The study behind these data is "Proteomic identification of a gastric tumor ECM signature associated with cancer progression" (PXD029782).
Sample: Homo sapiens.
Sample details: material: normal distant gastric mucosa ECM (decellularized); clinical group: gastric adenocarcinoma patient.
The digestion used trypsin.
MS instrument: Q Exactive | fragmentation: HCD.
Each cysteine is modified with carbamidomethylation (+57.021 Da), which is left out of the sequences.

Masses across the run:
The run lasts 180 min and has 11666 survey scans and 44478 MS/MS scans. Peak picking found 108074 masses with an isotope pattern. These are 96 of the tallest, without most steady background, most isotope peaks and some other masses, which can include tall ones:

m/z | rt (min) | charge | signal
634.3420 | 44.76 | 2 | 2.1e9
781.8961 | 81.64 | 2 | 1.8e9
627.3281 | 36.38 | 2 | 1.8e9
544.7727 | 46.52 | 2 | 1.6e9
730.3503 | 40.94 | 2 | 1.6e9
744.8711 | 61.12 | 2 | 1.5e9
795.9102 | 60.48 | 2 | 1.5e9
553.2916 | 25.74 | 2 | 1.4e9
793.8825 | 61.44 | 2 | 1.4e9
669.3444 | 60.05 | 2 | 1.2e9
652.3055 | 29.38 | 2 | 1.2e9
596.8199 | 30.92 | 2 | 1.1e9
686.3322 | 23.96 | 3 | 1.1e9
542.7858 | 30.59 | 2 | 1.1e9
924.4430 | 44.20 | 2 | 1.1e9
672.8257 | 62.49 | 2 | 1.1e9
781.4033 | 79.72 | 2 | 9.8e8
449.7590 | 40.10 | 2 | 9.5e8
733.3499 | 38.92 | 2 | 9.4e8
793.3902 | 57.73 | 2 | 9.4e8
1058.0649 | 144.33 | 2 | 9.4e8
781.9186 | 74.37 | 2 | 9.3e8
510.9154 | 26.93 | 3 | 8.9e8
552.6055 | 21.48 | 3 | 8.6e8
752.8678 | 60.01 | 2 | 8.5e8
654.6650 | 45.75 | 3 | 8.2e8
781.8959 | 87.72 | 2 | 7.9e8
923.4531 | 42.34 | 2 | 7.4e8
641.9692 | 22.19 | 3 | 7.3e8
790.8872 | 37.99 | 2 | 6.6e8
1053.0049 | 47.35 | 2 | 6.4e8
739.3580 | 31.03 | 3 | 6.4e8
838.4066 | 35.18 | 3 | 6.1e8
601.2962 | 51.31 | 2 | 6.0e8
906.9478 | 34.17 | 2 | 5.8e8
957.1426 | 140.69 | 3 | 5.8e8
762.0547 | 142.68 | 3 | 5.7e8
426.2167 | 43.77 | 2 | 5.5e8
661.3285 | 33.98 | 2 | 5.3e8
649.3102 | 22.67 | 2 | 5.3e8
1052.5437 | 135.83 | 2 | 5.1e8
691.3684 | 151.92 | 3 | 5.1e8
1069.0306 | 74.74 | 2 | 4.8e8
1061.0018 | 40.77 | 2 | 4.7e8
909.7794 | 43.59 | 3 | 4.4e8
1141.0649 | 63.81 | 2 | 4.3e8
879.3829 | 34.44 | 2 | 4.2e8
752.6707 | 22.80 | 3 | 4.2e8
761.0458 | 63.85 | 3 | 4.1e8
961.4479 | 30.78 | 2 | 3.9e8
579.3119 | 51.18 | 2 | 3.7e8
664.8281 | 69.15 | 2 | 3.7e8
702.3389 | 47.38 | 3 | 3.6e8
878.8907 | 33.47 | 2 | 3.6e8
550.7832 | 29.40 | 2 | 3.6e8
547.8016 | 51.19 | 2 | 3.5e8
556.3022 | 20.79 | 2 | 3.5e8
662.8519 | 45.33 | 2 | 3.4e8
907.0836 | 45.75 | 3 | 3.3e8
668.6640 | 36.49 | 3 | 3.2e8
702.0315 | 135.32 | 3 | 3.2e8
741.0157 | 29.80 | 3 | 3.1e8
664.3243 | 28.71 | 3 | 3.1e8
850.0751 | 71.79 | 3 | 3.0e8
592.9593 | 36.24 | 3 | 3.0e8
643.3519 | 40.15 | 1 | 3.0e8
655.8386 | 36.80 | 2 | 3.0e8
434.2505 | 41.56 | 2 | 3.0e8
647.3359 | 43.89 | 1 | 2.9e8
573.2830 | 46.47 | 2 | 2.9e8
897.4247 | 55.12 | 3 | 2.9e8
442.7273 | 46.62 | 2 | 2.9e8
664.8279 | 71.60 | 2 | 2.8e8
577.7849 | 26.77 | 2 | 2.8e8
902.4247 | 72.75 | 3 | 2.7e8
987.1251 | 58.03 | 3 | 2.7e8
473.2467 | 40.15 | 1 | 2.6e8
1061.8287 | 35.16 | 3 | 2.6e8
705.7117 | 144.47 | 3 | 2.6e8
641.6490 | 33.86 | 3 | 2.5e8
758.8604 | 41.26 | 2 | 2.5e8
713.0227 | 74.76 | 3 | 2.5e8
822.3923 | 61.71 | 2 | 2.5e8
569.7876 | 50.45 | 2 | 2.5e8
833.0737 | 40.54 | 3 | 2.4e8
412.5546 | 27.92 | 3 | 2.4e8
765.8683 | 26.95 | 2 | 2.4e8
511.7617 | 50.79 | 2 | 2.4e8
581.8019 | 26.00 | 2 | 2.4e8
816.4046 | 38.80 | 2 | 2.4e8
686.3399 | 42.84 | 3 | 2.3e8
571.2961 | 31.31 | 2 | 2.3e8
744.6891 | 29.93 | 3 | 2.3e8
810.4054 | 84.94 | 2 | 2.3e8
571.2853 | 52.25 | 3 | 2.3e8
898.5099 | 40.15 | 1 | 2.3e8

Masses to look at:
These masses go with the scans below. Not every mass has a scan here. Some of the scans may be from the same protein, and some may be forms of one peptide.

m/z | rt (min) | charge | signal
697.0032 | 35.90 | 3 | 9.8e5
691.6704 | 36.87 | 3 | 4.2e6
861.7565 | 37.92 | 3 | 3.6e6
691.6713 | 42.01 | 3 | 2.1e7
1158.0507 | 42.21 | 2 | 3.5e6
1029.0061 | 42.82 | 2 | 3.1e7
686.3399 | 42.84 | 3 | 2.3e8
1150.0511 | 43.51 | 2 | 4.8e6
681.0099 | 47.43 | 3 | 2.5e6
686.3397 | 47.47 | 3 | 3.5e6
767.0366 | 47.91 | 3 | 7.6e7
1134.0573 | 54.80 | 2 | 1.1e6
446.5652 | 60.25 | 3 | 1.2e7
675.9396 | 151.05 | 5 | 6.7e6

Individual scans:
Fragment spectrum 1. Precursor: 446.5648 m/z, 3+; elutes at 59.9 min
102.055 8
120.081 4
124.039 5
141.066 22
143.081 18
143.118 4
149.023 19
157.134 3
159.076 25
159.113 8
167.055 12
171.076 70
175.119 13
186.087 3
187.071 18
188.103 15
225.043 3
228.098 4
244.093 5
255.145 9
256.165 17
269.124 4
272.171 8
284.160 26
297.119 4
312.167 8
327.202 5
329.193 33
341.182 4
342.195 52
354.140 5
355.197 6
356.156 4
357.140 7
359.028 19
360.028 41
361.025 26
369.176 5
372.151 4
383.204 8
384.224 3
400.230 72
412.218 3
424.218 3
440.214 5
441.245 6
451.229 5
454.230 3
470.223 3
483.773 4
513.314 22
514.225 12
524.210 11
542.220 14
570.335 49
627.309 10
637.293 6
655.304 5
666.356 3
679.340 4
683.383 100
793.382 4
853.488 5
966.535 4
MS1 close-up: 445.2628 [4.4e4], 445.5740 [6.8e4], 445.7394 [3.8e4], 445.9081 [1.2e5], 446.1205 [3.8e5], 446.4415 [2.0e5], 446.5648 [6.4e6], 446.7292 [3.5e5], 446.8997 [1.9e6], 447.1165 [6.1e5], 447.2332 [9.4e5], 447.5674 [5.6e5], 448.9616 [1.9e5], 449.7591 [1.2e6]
Assignment: GEGGAP(ox)GLP(ox)GIAGPR
Assignment confidence: probable
Marked peaks:
  683.38 y7
  400.23 y4
  171.08 int(P(ox)G)
  342.20 y7++
  570.34 y6
  329.19 y3
  284.16 int(P(ox)GL)
  159.08 a2
  513.31 y5
  187.07 b2
  143.08 int(P(ox)G-CO)
  542.22 b7
  175.12 y1
  514.23 a7
  524.21 b7-H2O
  627.31 a8
  255.15 y2-NH3
  312.17 y3-NH3
  383.20 y4-NH3
  272.17 y2
  102.06 imm(E)
  355.20 int(AP(ox)GL)
  637.29 b8-H2O
  354.14 b5-H2O
  244.09 b3
  655.30 b8
  853.49 y9
  966.54 y10
  372.15 b5
  483.77 y10++
  341.18 int(GLP(ox)G)
  666.36 y7-NH3
  412.22 int(P(ox)GIAG)
  186.09 int(GGA)
  454.23 int(P(ox)GLP(ox)G)

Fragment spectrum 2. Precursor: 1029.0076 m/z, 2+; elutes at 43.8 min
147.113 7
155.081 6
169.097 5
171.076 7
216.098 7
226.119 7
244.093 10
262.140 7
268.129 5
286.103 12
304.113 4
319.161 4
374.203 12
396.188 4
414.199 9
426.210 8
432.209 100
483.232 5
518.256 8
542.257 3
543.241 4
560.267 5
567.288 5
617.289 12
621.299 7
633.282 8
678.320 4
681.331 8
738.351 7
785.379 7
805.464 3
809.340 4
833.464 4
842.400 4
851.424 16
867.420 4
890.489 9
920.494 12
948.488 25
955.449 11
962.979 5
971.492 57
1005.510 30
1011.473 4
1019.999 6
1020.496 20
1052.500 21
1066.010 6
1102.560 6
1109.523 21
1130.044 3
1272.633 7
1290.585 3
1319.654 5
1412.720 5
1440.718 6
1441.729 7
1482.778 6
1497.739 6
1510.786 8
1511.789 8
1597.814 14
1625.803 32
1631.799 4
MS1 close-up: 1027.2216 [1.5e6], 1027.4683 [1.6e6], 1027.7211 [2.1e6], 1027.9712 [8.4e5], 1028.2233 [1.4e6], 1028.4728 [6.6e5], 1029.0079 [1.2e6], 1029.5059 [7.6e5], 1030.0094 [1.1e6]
Assignment: DGPRGPTGPIGPP(ox)GPAGQP(ox)GDK
Assignment confidence: probable
Marked peaks:
  432.21 y4
  971.49 y21++
  1625.80 b18
  1005.51 b11
  948.49 b10
  1109.52 y12
  1052.50 y11
  1020.50 precursor-NH3++
  1597.81 a18
  920.49 a10
  286.10 int(P(ox)GD)
  617.29 y6
  955.45 y10
  414.20 y4-H2O
  426.21 b4
  681.33 b7
  738.35 b8
  1441.73 b16 13C
  147.11 y1
  262.14 y2
  226.12 int(GPA)
  785.38 y8
  171.08 int(P(ox)G)
  1272.63 b14
  1497.74 b17
  1020.00 precursor-H2O++
  1440.72 b16
  155.08 int(GP)
  1102.56 b12
  1412.72 a16
  268.13 int(GPP(ox))
  962.98 y21-NH3++
  169.10 int(PA)
  1319.65 y14
  560.27 y5
  483.23 b5
  842.40 y9
  1631.80 y18
  543.24 y5-NH3
  319.16 y3
  396.19 int(P(ox)GPAG)
  542.26 y5-H2O

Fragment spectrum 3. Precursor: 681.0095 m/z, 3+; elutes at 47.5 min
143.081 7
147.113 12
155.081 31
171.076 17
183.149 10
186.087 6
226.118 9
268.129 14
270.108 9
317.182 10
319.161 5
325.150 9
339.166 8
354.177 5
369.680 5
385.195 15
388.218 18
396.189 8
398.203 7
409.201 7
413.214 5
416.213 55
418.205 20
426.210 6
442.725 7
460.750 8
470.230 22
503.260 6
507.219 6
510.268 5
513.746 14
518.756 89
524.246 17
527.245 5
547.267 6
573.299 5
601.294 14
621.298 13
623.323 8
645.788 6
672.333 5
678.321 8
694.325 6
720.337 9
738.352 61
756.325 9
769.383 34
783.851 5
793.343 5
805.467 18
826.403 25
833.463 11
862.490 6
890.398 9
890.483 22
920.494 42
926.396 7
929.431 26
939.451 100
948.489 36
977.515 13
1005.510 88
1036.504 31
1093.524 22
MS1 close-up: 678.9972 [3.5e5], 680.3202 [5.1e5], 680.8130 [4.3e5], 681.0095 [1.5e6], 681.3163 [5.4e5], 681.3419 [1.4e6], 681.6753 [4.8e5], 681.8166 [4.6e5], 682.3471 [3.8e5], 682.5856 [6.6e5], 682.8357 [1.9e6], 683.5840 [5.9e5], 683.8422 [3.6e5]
Against scan 2, the neutral mass is about 15.99 Da lighter. The peaks in common include scan 2's b4, b8, b10, b11, y1 and y3. Shifted by that mass: that scan's y4 to 416.21, y6 to 601.29, y8 to 769.38, y9 to 826.40, y10 to 939.45.
Assignment: DGPRGPTGPIGPP(ox)GPAGQPGDK
Assignment confidence: probable
Marked peaks:
  939.45 y10
  518.76 y11++
  1005.51 b11
  738.35 b8
  416.21 y4
  920.49 a10
  948.49 b10
  769.38 y8
  1036.50 y11
  155.08 int(GP)
  826.40 y9
  470.23 y10++
  1093.52 y12
  418.21 b9++
  524.25 int(P(ox)GPAGQ)
  171.08 int(P(ox)G)
  385.20 y8++
  268.13 int(GPP(ox))
  601.29 y6
  977.52 a11
  147.11 y1
  720.34 b8-H2O
  270.11 b3
  325.15 int(GPP(ox)G)
  226.12 int(QP)
  339.17 int(P(ox)GPA)
  396.19 int(P(ox)GPAG)
  409.20 b9-H2O++
  398.20 y4-H2O
  143.08 int(P(ox)G-CO)
  186.09 int(GQ)
  426.21 b4
  503.26 b11++
  547.27 y12++
  354.18 int(PAGQ)
  319.16 y3
  369.68 b8++
  672.33 y7
  527.25 y5-NH3

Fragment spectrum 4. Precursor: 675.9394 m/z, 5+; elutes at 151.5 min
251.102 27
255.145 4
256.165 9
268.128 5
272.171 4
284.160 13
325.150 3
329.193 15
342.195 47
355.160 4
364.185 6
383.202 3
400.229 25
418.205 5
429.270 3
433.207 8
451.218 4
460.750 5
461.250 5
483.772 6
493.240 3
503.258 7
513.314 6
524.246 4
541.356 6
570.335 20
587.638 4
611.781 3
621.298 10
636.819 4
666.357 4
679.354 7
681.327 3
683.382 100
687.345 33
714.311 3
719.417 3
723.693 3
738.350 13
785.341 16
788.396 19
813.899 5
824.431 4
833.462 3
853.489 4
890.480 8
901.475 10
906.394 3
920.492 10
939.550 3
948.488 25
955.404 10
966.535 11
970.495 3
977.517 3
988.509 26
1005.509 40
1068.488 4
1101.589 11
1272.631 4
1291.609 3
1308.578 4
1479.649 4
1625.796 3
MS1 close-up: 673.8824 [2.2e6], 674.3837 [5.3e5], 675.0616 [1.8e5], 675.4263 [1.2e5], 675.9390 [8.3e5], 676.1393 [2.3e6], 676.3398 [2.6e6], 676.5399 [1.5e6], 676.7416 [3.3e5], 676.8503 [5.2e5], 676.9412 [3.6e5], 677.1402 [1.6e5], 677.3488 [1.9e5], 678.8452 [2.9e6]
Assignment: DGPRGPTGPIGPP(ox)GPAGQP(ox)GDKGEGGAP(ox)GLP(ox)GIAGPR
Assignment confidence: unlikely
Marked peaks:
  683.38 y7
  342.20 y7++
  1005.51 b11
  400.23 y4
  948.49 b10
  570.34 y6
  329.19 y3
  738.35 b8
  284.16 int(P(ox)GL)
  966.54 y10
  920.49 a10
  503.26 b11++
  513.31 y5
  483.77 y10++
  268.13 int(GPP(ox))
  418.21 b9++
  524.25 int(P(ox)GPAGQ)
  853.49 y9
  666.36 y7-NH3
  255.15 y2-NH3
  636.82 b14++
  272.17 y2
  1272.63 b14
  1625.80 b18
  977.52 a11
  383.20 y4-NH3
  325.15 int(GPP(ox)G)
  493.24 int(PP(ox)GPAG)
  681.33 b7

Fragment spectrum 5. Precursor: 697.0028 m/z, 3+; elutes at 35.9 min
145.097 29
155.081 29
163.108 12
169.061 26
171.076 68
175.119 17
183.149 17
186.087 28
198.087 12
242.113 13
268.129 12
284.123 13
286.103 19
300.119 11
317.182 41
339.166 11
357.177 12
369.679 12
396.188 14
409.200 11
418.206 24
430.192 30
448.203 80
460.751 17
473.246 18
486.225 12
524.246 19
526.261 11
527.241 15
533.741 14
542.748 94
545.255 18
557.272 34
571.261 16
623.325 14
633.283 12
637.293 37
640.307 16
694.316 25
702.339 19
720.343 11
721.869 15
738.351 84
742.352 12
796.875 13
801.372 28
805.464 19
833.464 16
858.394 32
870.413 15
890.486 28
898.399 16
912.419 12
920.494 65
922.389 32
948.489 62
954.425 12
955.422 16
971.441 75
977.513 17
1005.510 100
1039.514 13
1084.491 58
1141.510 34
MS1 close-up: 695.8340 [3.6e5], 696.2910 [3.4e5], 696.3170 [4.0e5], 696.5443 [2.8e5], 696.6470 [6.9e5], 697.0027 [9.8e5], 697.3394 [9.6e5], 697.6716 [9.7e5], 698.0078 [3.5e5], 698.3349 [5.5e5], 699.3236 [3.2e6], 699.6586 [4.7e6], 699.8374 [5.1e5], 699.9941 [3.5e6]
Assignment: DGPRGPTGPIGP(ox)P(ox)GP(ox)AGQP(ox)GDK
Assignment confidence: possible
Marked peaks:
  1005.51 b11
  542.75 y11++
  738.35 b8
  971.44 y10
  171.08 int(GP(ox))
  920.49 a10
  948.49 b10
  1084.49 y11
  1141.51 y12
  858.39 y9
  155.08 int(GP)
  186.09 int(GQ)
  801.37 y8
  418.21 b9++
  286.10 int(P(ox)GD)
  977.51 a11
  571.26 y12++
  533.74 y11-H2O++
  242.11 a3
  284.12 int(GP(ox)P(ox))
  486.23 y10++
  369.68 b8++
  720.34 b8-H2O
  409.20 b9-H2O++

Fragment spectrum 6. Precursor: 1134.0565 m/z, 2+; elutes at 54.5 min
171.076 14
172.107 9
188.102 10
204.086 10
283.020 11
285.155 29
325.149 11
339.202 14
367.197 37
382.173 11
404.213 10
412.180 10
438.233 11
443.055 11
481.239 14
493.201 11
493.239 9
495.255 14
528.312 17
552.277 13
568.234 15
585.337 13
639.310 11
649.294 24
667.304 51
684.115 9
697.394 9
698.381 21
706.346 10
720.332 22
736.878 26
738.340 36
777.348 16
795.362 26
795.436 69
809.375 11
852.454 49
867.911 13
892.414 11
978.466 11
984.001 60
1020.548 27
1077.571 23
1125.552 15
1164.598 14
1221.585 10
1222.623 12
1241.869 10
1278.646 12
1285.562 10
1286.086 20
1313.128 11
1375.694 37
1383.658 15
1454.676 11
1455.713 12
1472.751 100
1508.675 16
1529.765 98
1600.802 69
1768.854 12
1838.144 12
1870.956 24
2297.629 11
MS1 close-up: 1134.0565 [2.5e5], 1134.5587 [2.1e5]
Assignment: GEGGPP(ox)GVAGPPGGSGPAGPP(ox)GPQGVK
Assignment confidence: likely
Marked peaks:
  1472.75 y17
  1529.77 y18
  795.44 y8
  1600.80 y19
  984.00 y23++
  667.30 b8
  852.45 y9
  367.20 int(PP(ox)GV)
  1375.69 y16
  738.34 b9
  285.16 int(QGV)
  1020.55 y11
  736.88 y17++
  795.36 b10
  649.29 b8-H2O
  1077.57 y12
  720.33 b9-H2O
  698.38 y7
  528.31 y5
  777.35 b10-H2O
  568.23 b7
  1125.55 precursor-NH3++
  171.08 int(P(ox)G)
  1164.60 y13
  495.26 int(PP(ox)GVAG)
  585.34 y6
  552.28 int(P(ox)GPQGV)
  1278.65 y15
  1455.71 y17-NH3
  493.20 b6-H2O
  892.41 b11
  1454.68 b19-H2O
  325.15 int(GGPP(ox))
  639.31 a8
  438.23 int(PP(ox)GVA)
  493.24 int(PP(ox)GPQ)

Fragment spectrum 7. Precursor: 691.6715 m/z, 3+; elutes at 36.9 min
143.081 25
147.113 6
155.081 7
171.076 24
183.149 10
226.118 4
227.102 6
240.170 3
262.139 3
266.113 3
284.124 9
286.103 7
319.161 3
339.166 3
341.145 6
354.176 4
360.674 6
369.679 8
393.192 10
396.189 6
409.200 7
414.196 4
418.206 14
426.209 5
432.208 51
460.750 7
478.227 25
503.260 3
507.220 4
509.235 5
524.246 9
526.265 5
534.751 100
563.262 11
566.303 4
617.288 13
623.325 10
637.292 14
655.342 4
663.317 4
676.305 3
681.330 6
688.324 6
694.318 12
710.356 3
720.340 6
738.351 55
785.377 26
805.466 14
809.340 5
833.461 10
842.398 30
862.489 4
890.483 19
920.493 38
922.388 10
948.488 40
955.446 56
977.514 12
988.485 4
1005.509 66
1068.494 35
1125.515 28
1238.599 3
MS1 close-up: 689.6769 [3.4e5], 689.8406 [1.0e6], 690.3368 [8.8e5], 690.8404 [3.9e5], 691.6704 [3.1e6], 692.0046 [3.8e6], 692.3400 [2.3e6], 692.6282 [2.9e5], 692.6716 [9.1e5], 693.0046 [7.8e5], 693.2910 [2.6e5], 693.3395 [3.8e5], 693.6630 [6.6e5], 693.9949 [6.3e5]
Relative to scan 2, this peptide measures about 15.99 Da heavier. The peaks in common include scan 2's y1, y2, y3, y4, y6, y8, y9 and y10. Moved by the same mass: scan 2's y11 to 1068.49, y12 to 1125.52.
Assignment: DGPRGPTGPIGP(ox)P(ox)GPAGQP(ox)GDK
Assignment confidence: probable
Marked peaks:
  534.75 y11++
  1005.51 b11
  955.45 y10
  738.35 b8
  432.21 y4
  948.49 b10
  920.49 a10
  1068.49 y11
  842.40 y9
  1125.52 y12
  785.38 y8
  478.23 y10++
  143.08 int(GP(ox)-CO)
  171.08 int(GP(ox))
  418.21 b9++
  617.29 y6
  977.51 a11
  563.26 y12++
  393.19 y8++
  284.12 int(GP(ox)P(ox))
  524.25 int(P(ox)GPAGQ)
  369.68 b8++
  286.10 int(P(ox)GD)
  409.20 b9-H2O++
  155.08 int(GP)
  720.34 b8-H2O
  681.33 b7
  396.19 int(P(ox)GPAG)
  341.15 int(GP(ox)P(ox)G)
  688.32 y7
  227.10 int(P(ox)P(ox))
  360.67 b8-H2O++
  147.11 y1
  509.24 int(P(ox)P(ox)GPAG)
  426.21 b4
  414.20 y4-H2O
  988.49 b11-NH3
  566.30 int(PRGPTG)
  354.18 int(PAGQ)
  226.12 int(GPA)
  663.32 b7-H2O
  262.14 y2
  319.16 y3
  710.36 a8
  503.26 b11++
  339.17 int(P(ox)GPA)
  1238.60 y13

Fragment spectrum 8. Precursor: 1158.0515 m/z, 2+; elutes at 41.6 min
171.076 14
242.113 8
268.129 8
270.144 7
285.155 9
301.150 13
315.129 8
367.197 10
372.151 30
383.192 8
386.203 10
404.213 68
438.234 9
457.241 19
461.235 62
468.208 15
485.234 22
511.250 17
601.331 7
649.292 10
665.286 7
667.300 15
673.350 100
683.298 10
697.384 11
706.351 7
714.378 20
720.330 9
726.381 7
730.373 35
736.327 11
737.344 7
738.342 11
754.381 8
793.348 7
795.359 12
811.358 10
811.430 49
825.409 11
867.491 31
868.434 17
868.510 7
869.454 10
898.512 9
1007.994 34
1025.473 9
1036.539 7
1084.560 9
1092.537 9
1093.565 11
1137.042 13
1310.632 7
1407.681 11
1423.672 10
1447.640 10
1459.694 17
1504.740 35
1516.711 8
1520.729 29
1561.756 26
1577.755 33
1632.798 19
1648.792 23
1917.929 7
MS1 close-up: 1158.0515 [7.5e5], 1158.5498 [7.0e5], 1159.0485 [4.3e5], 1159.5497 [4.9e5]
Assignment: GEGGPP(ox)GVAGP(ox)P(ox)GGSGPAGPP(ox)GP(ox)QGVK
Assignment confidence: unlikely
Marked peaks:
  811.43 y8
  1007.99 y23++
  1577.76 y18
  372.15 int(P(ox)GGSG)
  1520.73 y17
  1648.79 y19
  714.38 y7
  511.25 int(P(ox)GVAGP(ox))
  667.30 b8
  795.36 b10
  738.34 b9
  1093.57 y12
  1407.68 y16
  649.29 b8-H2O
  367.20 int(PP(ox)GV)
  1447.64 b18
  285.16 int(QGV)
  438.23 int(PP(ox)GVA)
  720.33 b9-H2O
  268.13 int(GPP(ox))
  315.13 int(P(ox)GGS)
  242.11 int(AGP(ox))
  1036.54 y11
  270.14 int(P(ox)GV)
  601.33 y6
  1917.93 y22

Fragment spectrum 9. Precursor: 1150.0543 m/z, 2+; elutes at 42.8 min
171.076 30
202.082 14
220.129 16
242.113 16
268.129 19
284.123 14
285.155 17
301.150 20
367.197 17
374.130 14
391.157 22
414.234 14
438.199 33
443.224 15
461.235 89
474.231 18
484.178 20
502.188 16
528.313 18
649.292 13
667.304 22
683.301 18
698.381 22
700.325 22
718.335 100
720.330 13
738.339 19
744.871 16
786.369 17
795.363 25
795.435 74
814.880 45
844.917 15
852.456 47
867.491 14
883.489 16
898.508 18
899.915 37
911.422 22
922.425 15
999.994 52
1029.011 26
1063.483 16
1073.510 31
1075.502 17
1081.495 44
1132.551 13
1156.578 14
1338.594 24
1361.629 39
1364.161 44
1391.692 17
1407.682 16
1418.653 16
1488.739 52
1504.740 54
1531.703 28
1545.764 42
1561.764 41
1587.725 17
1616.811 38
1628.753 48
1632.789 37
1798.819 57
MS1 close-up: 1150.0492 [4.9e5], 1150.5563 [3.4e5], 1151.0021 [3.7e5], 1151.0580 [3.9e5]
Assignment: GEGGPP(ox)GVAGP(ox)P(ox)GGSGPAGPP(ox)GPQGVK
Assignment confidence: unlikely
Also possible: GEGGPP(ox)GVAGPP(ox)GGSGP(ox)AGPP(ox)GPQGVK (unlikely)
The fragments leave the site open.
Marked peaks (top candidate):
  795.44 y8
  1504.74 y17
  999.99 y23++
  852.46 y9
  1561.76 y18
  1632.79 y19
  795.36 b10
  698.38 y7
  667.30 b8
  738.34 b9
  268.13 int(GPP(ox))
  528.31 y5
  367.20 int(PP(ox)GV)
  285.16 int(QGV)
  1391.69 y16
  242.11 int(AGP(ox))
  414.23 y4-NH3
  202.08 int(GGS)
  284.12 int(GP(ox)P(ox))
  720.33 b9-H2O
  649.29 b8-H2O

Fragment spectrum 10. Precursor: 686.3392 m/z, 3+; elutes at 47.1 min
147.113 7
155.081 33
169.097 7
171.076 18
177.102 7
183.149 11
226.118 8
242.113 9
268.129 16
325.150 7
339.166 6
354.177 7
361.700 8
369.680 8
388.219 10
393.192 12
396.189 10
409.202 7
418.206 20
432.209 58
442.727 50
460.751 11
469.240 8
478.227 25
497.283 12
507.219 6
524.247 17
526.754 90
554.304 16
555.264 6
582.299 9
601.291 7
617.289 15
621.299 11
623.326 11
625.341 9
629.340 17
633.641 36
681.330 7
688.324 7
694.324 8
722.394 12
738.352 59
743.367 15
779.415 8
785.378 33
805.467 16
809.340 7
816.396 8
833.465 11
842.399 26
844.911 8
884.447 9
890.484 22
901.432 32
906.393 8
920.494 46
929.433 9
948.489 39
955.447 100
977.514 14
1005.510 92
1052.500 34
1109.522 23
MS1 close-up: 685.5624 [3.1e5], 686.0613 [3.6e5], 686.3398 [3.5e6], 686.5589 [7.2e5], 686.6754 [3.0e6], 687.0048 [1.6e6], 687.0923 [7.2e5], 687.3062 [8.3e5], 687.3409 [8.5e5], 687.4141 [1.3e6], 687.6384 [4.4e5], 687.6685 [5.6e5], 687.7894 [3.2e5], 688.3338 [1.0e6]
The same neutral mass as scan 2, in a different charge state, but 3 min later. Recurring here: that scan's y1, y4, y6, y8, y9, y10, y11 and y12.
Assignment: DGPRGPTGPIGPP(ox)GPAGQP(ox)GDK
Assignment confidence: likely
Marked peaks:
  955.45 y10
  1005.51 b11
  526.75 y11++
  738.35 b8
  432.21 y4
  920.49 a10
  948.49 b10
  1052.50 y11
  785.38 y8
  155.08 int(GP)
  842.40 y9
  478.23 y10++
  1109.52 y12
  418.21 b9++
  171.08 int(P(ox)G)
  524.25 int(P(ox)GPAGQ)
  268.13 int(GPP(ox))
  617.29 y6
  977.51 a11
  393.19 y8++
  396.19 int(P(ox)GPAG)
  242.11 a3
  226.12 int(GPA)
  369.68 b8++
  147.11 y1
  325.15 int(GPP(ox)G)
  688.32 y7
  409.20 b9-H2O++
  681.33 b7
  354.18 int(PAGQ)
  169.10 int(PA)
  555.26 y12++
  339.17 int(P(ox)GPA)

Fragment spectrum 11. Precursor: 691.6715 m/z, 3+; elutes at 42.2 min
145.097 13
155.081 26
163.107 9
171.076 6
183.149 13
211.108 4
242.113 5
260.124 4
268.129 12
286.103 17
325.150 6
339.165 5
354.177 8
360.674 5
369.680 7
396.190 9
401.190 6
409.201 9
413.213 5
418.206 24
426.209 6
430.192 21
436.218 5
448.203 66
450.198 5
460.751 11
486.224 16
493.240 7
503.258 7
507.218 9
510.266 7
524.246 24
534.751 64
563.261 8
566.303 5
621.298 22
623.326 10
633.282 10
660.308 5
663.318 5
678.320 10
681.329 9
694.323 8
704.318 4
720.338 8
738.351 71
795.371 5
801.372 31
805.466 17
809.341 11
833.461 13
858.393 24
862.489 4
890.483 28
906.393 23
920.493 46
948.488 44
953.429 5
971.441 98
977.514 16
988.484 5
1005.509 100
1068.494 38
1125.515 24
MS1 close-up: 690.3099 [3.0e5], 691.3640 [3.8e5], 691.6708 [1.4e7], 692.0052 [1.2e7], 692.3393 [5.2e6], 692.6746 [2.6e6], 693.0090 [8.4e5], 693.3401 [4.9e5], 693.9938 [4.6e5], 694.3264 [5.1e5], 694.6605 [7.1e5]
Assignment: none found

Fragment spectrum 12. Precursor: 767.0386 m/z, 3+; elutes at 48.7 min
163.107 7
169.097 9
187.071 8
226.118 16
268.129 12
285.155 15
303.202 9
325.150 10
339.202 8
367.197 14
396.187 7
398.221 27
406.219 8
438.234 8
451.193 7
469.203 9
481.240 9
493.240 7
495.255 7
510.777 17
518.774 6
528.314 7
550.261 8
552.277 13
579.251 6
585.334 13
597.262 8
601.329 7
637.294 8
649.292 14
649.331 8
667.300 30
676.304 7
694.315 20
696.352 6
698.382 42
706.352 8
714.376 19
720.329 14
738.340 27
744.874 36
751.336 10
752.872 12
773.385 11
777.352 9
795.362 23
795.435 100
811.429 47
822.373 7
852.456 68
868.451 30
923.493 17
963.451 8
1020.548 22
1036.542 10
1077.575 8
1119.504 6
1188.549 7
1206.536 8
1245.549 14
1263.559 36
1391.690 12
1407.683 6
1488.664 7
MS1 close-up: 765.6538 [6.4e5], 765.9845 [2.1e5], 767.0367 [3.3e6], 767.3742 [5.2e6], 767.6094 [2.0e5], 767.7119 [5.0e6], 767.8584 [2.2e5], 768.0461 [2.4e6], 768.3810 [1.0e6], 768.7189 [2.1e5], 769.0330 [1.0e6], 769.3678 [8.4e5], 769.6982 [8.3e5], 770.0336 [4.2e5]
Assignment: GEGGPP(ox)GVAGPP(ox)GGSGP(ox)AGPP(ox)GPQGVK
Assignment confidence: possible
Also possible: GEGGPP(ox)GVAGP(ox)PGGSGP(ox)AGPP(ox)GPQGVK (unlikely); GEGGPP(ox)GVAGP(ox)P(ox)GGSGPAGPP(ox)GPQGVK (unlikely)
The fragments leave the site open.
Marked peaks (top candidate):
  795.44 y8
  852.46 y9
  698.38 y7
  1263.56 b16
  667.30 b8
  398.22 y8++
  738.34 b9
  795.36 b10
  923.49 y10
  226.12 int(PQ)
  285.16 int(QGV)
  367.20 int(PP(ox)GV)
  1245.55 b16-H2O
  720.33 b9-H2O
  649.29 b8-H2O
  552.28 int(P(ox)GPQGV)
  585.33 y6
  268.13 int(GPP(ox))
  752.87 y17++
  325.15 int(GGPP(ox))
  1036.54 y11
  777.35 b10-H2O
  303.20 y3
  469.20 int(PP(ox)GGSG)
  1206.54 b15
  550.26 int(PP(ox)GPQG)
  187.07 b2
  438.23 int(PP(ox)GVA)
  528.31 y5
  493.24 int(PP(ox)GPQ)
  495.26 int(PP(ox)GVAG)
  396.19 int(P(ox)GPQ)
  1407.68 y16
  518.77 y11++
  1119.50 b14

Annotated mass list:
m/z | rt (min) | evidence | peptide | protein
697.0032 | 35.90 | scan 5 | DGPRGPTGPIGP(ox)P(ox)GP(ox)AGQP(ox)GDK (only a guess) | COL3A1, if the peptide is right
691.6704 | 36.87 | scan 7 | DGPRGPTGPIGP(ox)P(ox)GPAGQP(ox)GDK | COL3A1
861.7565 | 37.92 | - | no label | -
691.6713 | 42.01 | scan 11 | no label | -
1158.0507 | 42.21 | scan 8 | GEGGPP(ox)GVAGP(ox)P(ox)GGSGPAGPP(ox)GP(ox)QGVK (only a guess) | COL3A1, if the peptide is right
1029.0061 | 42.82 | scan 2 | DGPRGPTGPIGPP(ox)GPAGQP(ox)GDK | COL3A1
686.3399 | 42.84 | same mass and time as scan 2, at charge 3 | DGPRGPTGPIGPP(ox)GPAGQP(ox)GDK | COL3A1
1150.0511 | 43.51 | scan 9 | GEGGPP(ox)GVAGP(ox)P(ox)GGSGPAGPP(ox)GPQGVK (only a guess) | COL3A1, if the peptide is right
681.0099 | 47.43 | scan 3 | DGPRGPTGPIGPP(ox)GPAGQPGDK | COL3A1
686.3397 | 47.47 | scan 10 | DGPRGPTGPIGPP(ox)GPAGQP(ox)GDK (uncertain) | COL3A1, if the peptide is right
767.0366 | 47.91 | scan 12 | GEGGPP(ox)GVAGPP(ox)GGSGP(ox)AGPP(ox)GPQGVK (only a guess) | COL3A1, if the peptide is right
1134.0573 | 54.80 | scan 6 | GEGGPP(ox)GVAGPPGGSGPAGPP(ox)GPQGVK (uncertain) | COL3A1, if the peptide is right
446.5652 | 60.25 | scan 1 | GEGGAP(ox)GLP(ox)GIAGPR | COL3A1
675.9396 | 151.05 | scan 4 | DGPRGPTGPIGPP(ox)GPAGQP(ox)GDKGEGGAP(ox)GLP(ox)GIAGPR (only a guess) | COL3A1, if the peptide is right

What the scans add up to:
- Scans 1, 2, 3 and 7: 2 peptides of Collagen alpha-1(III) chain (COL3A1, P02461). These scans cover residues 758-794 of its 1466 residues. Scans 4, 5, 6, 8, 9, 10 and 12 may belong here too.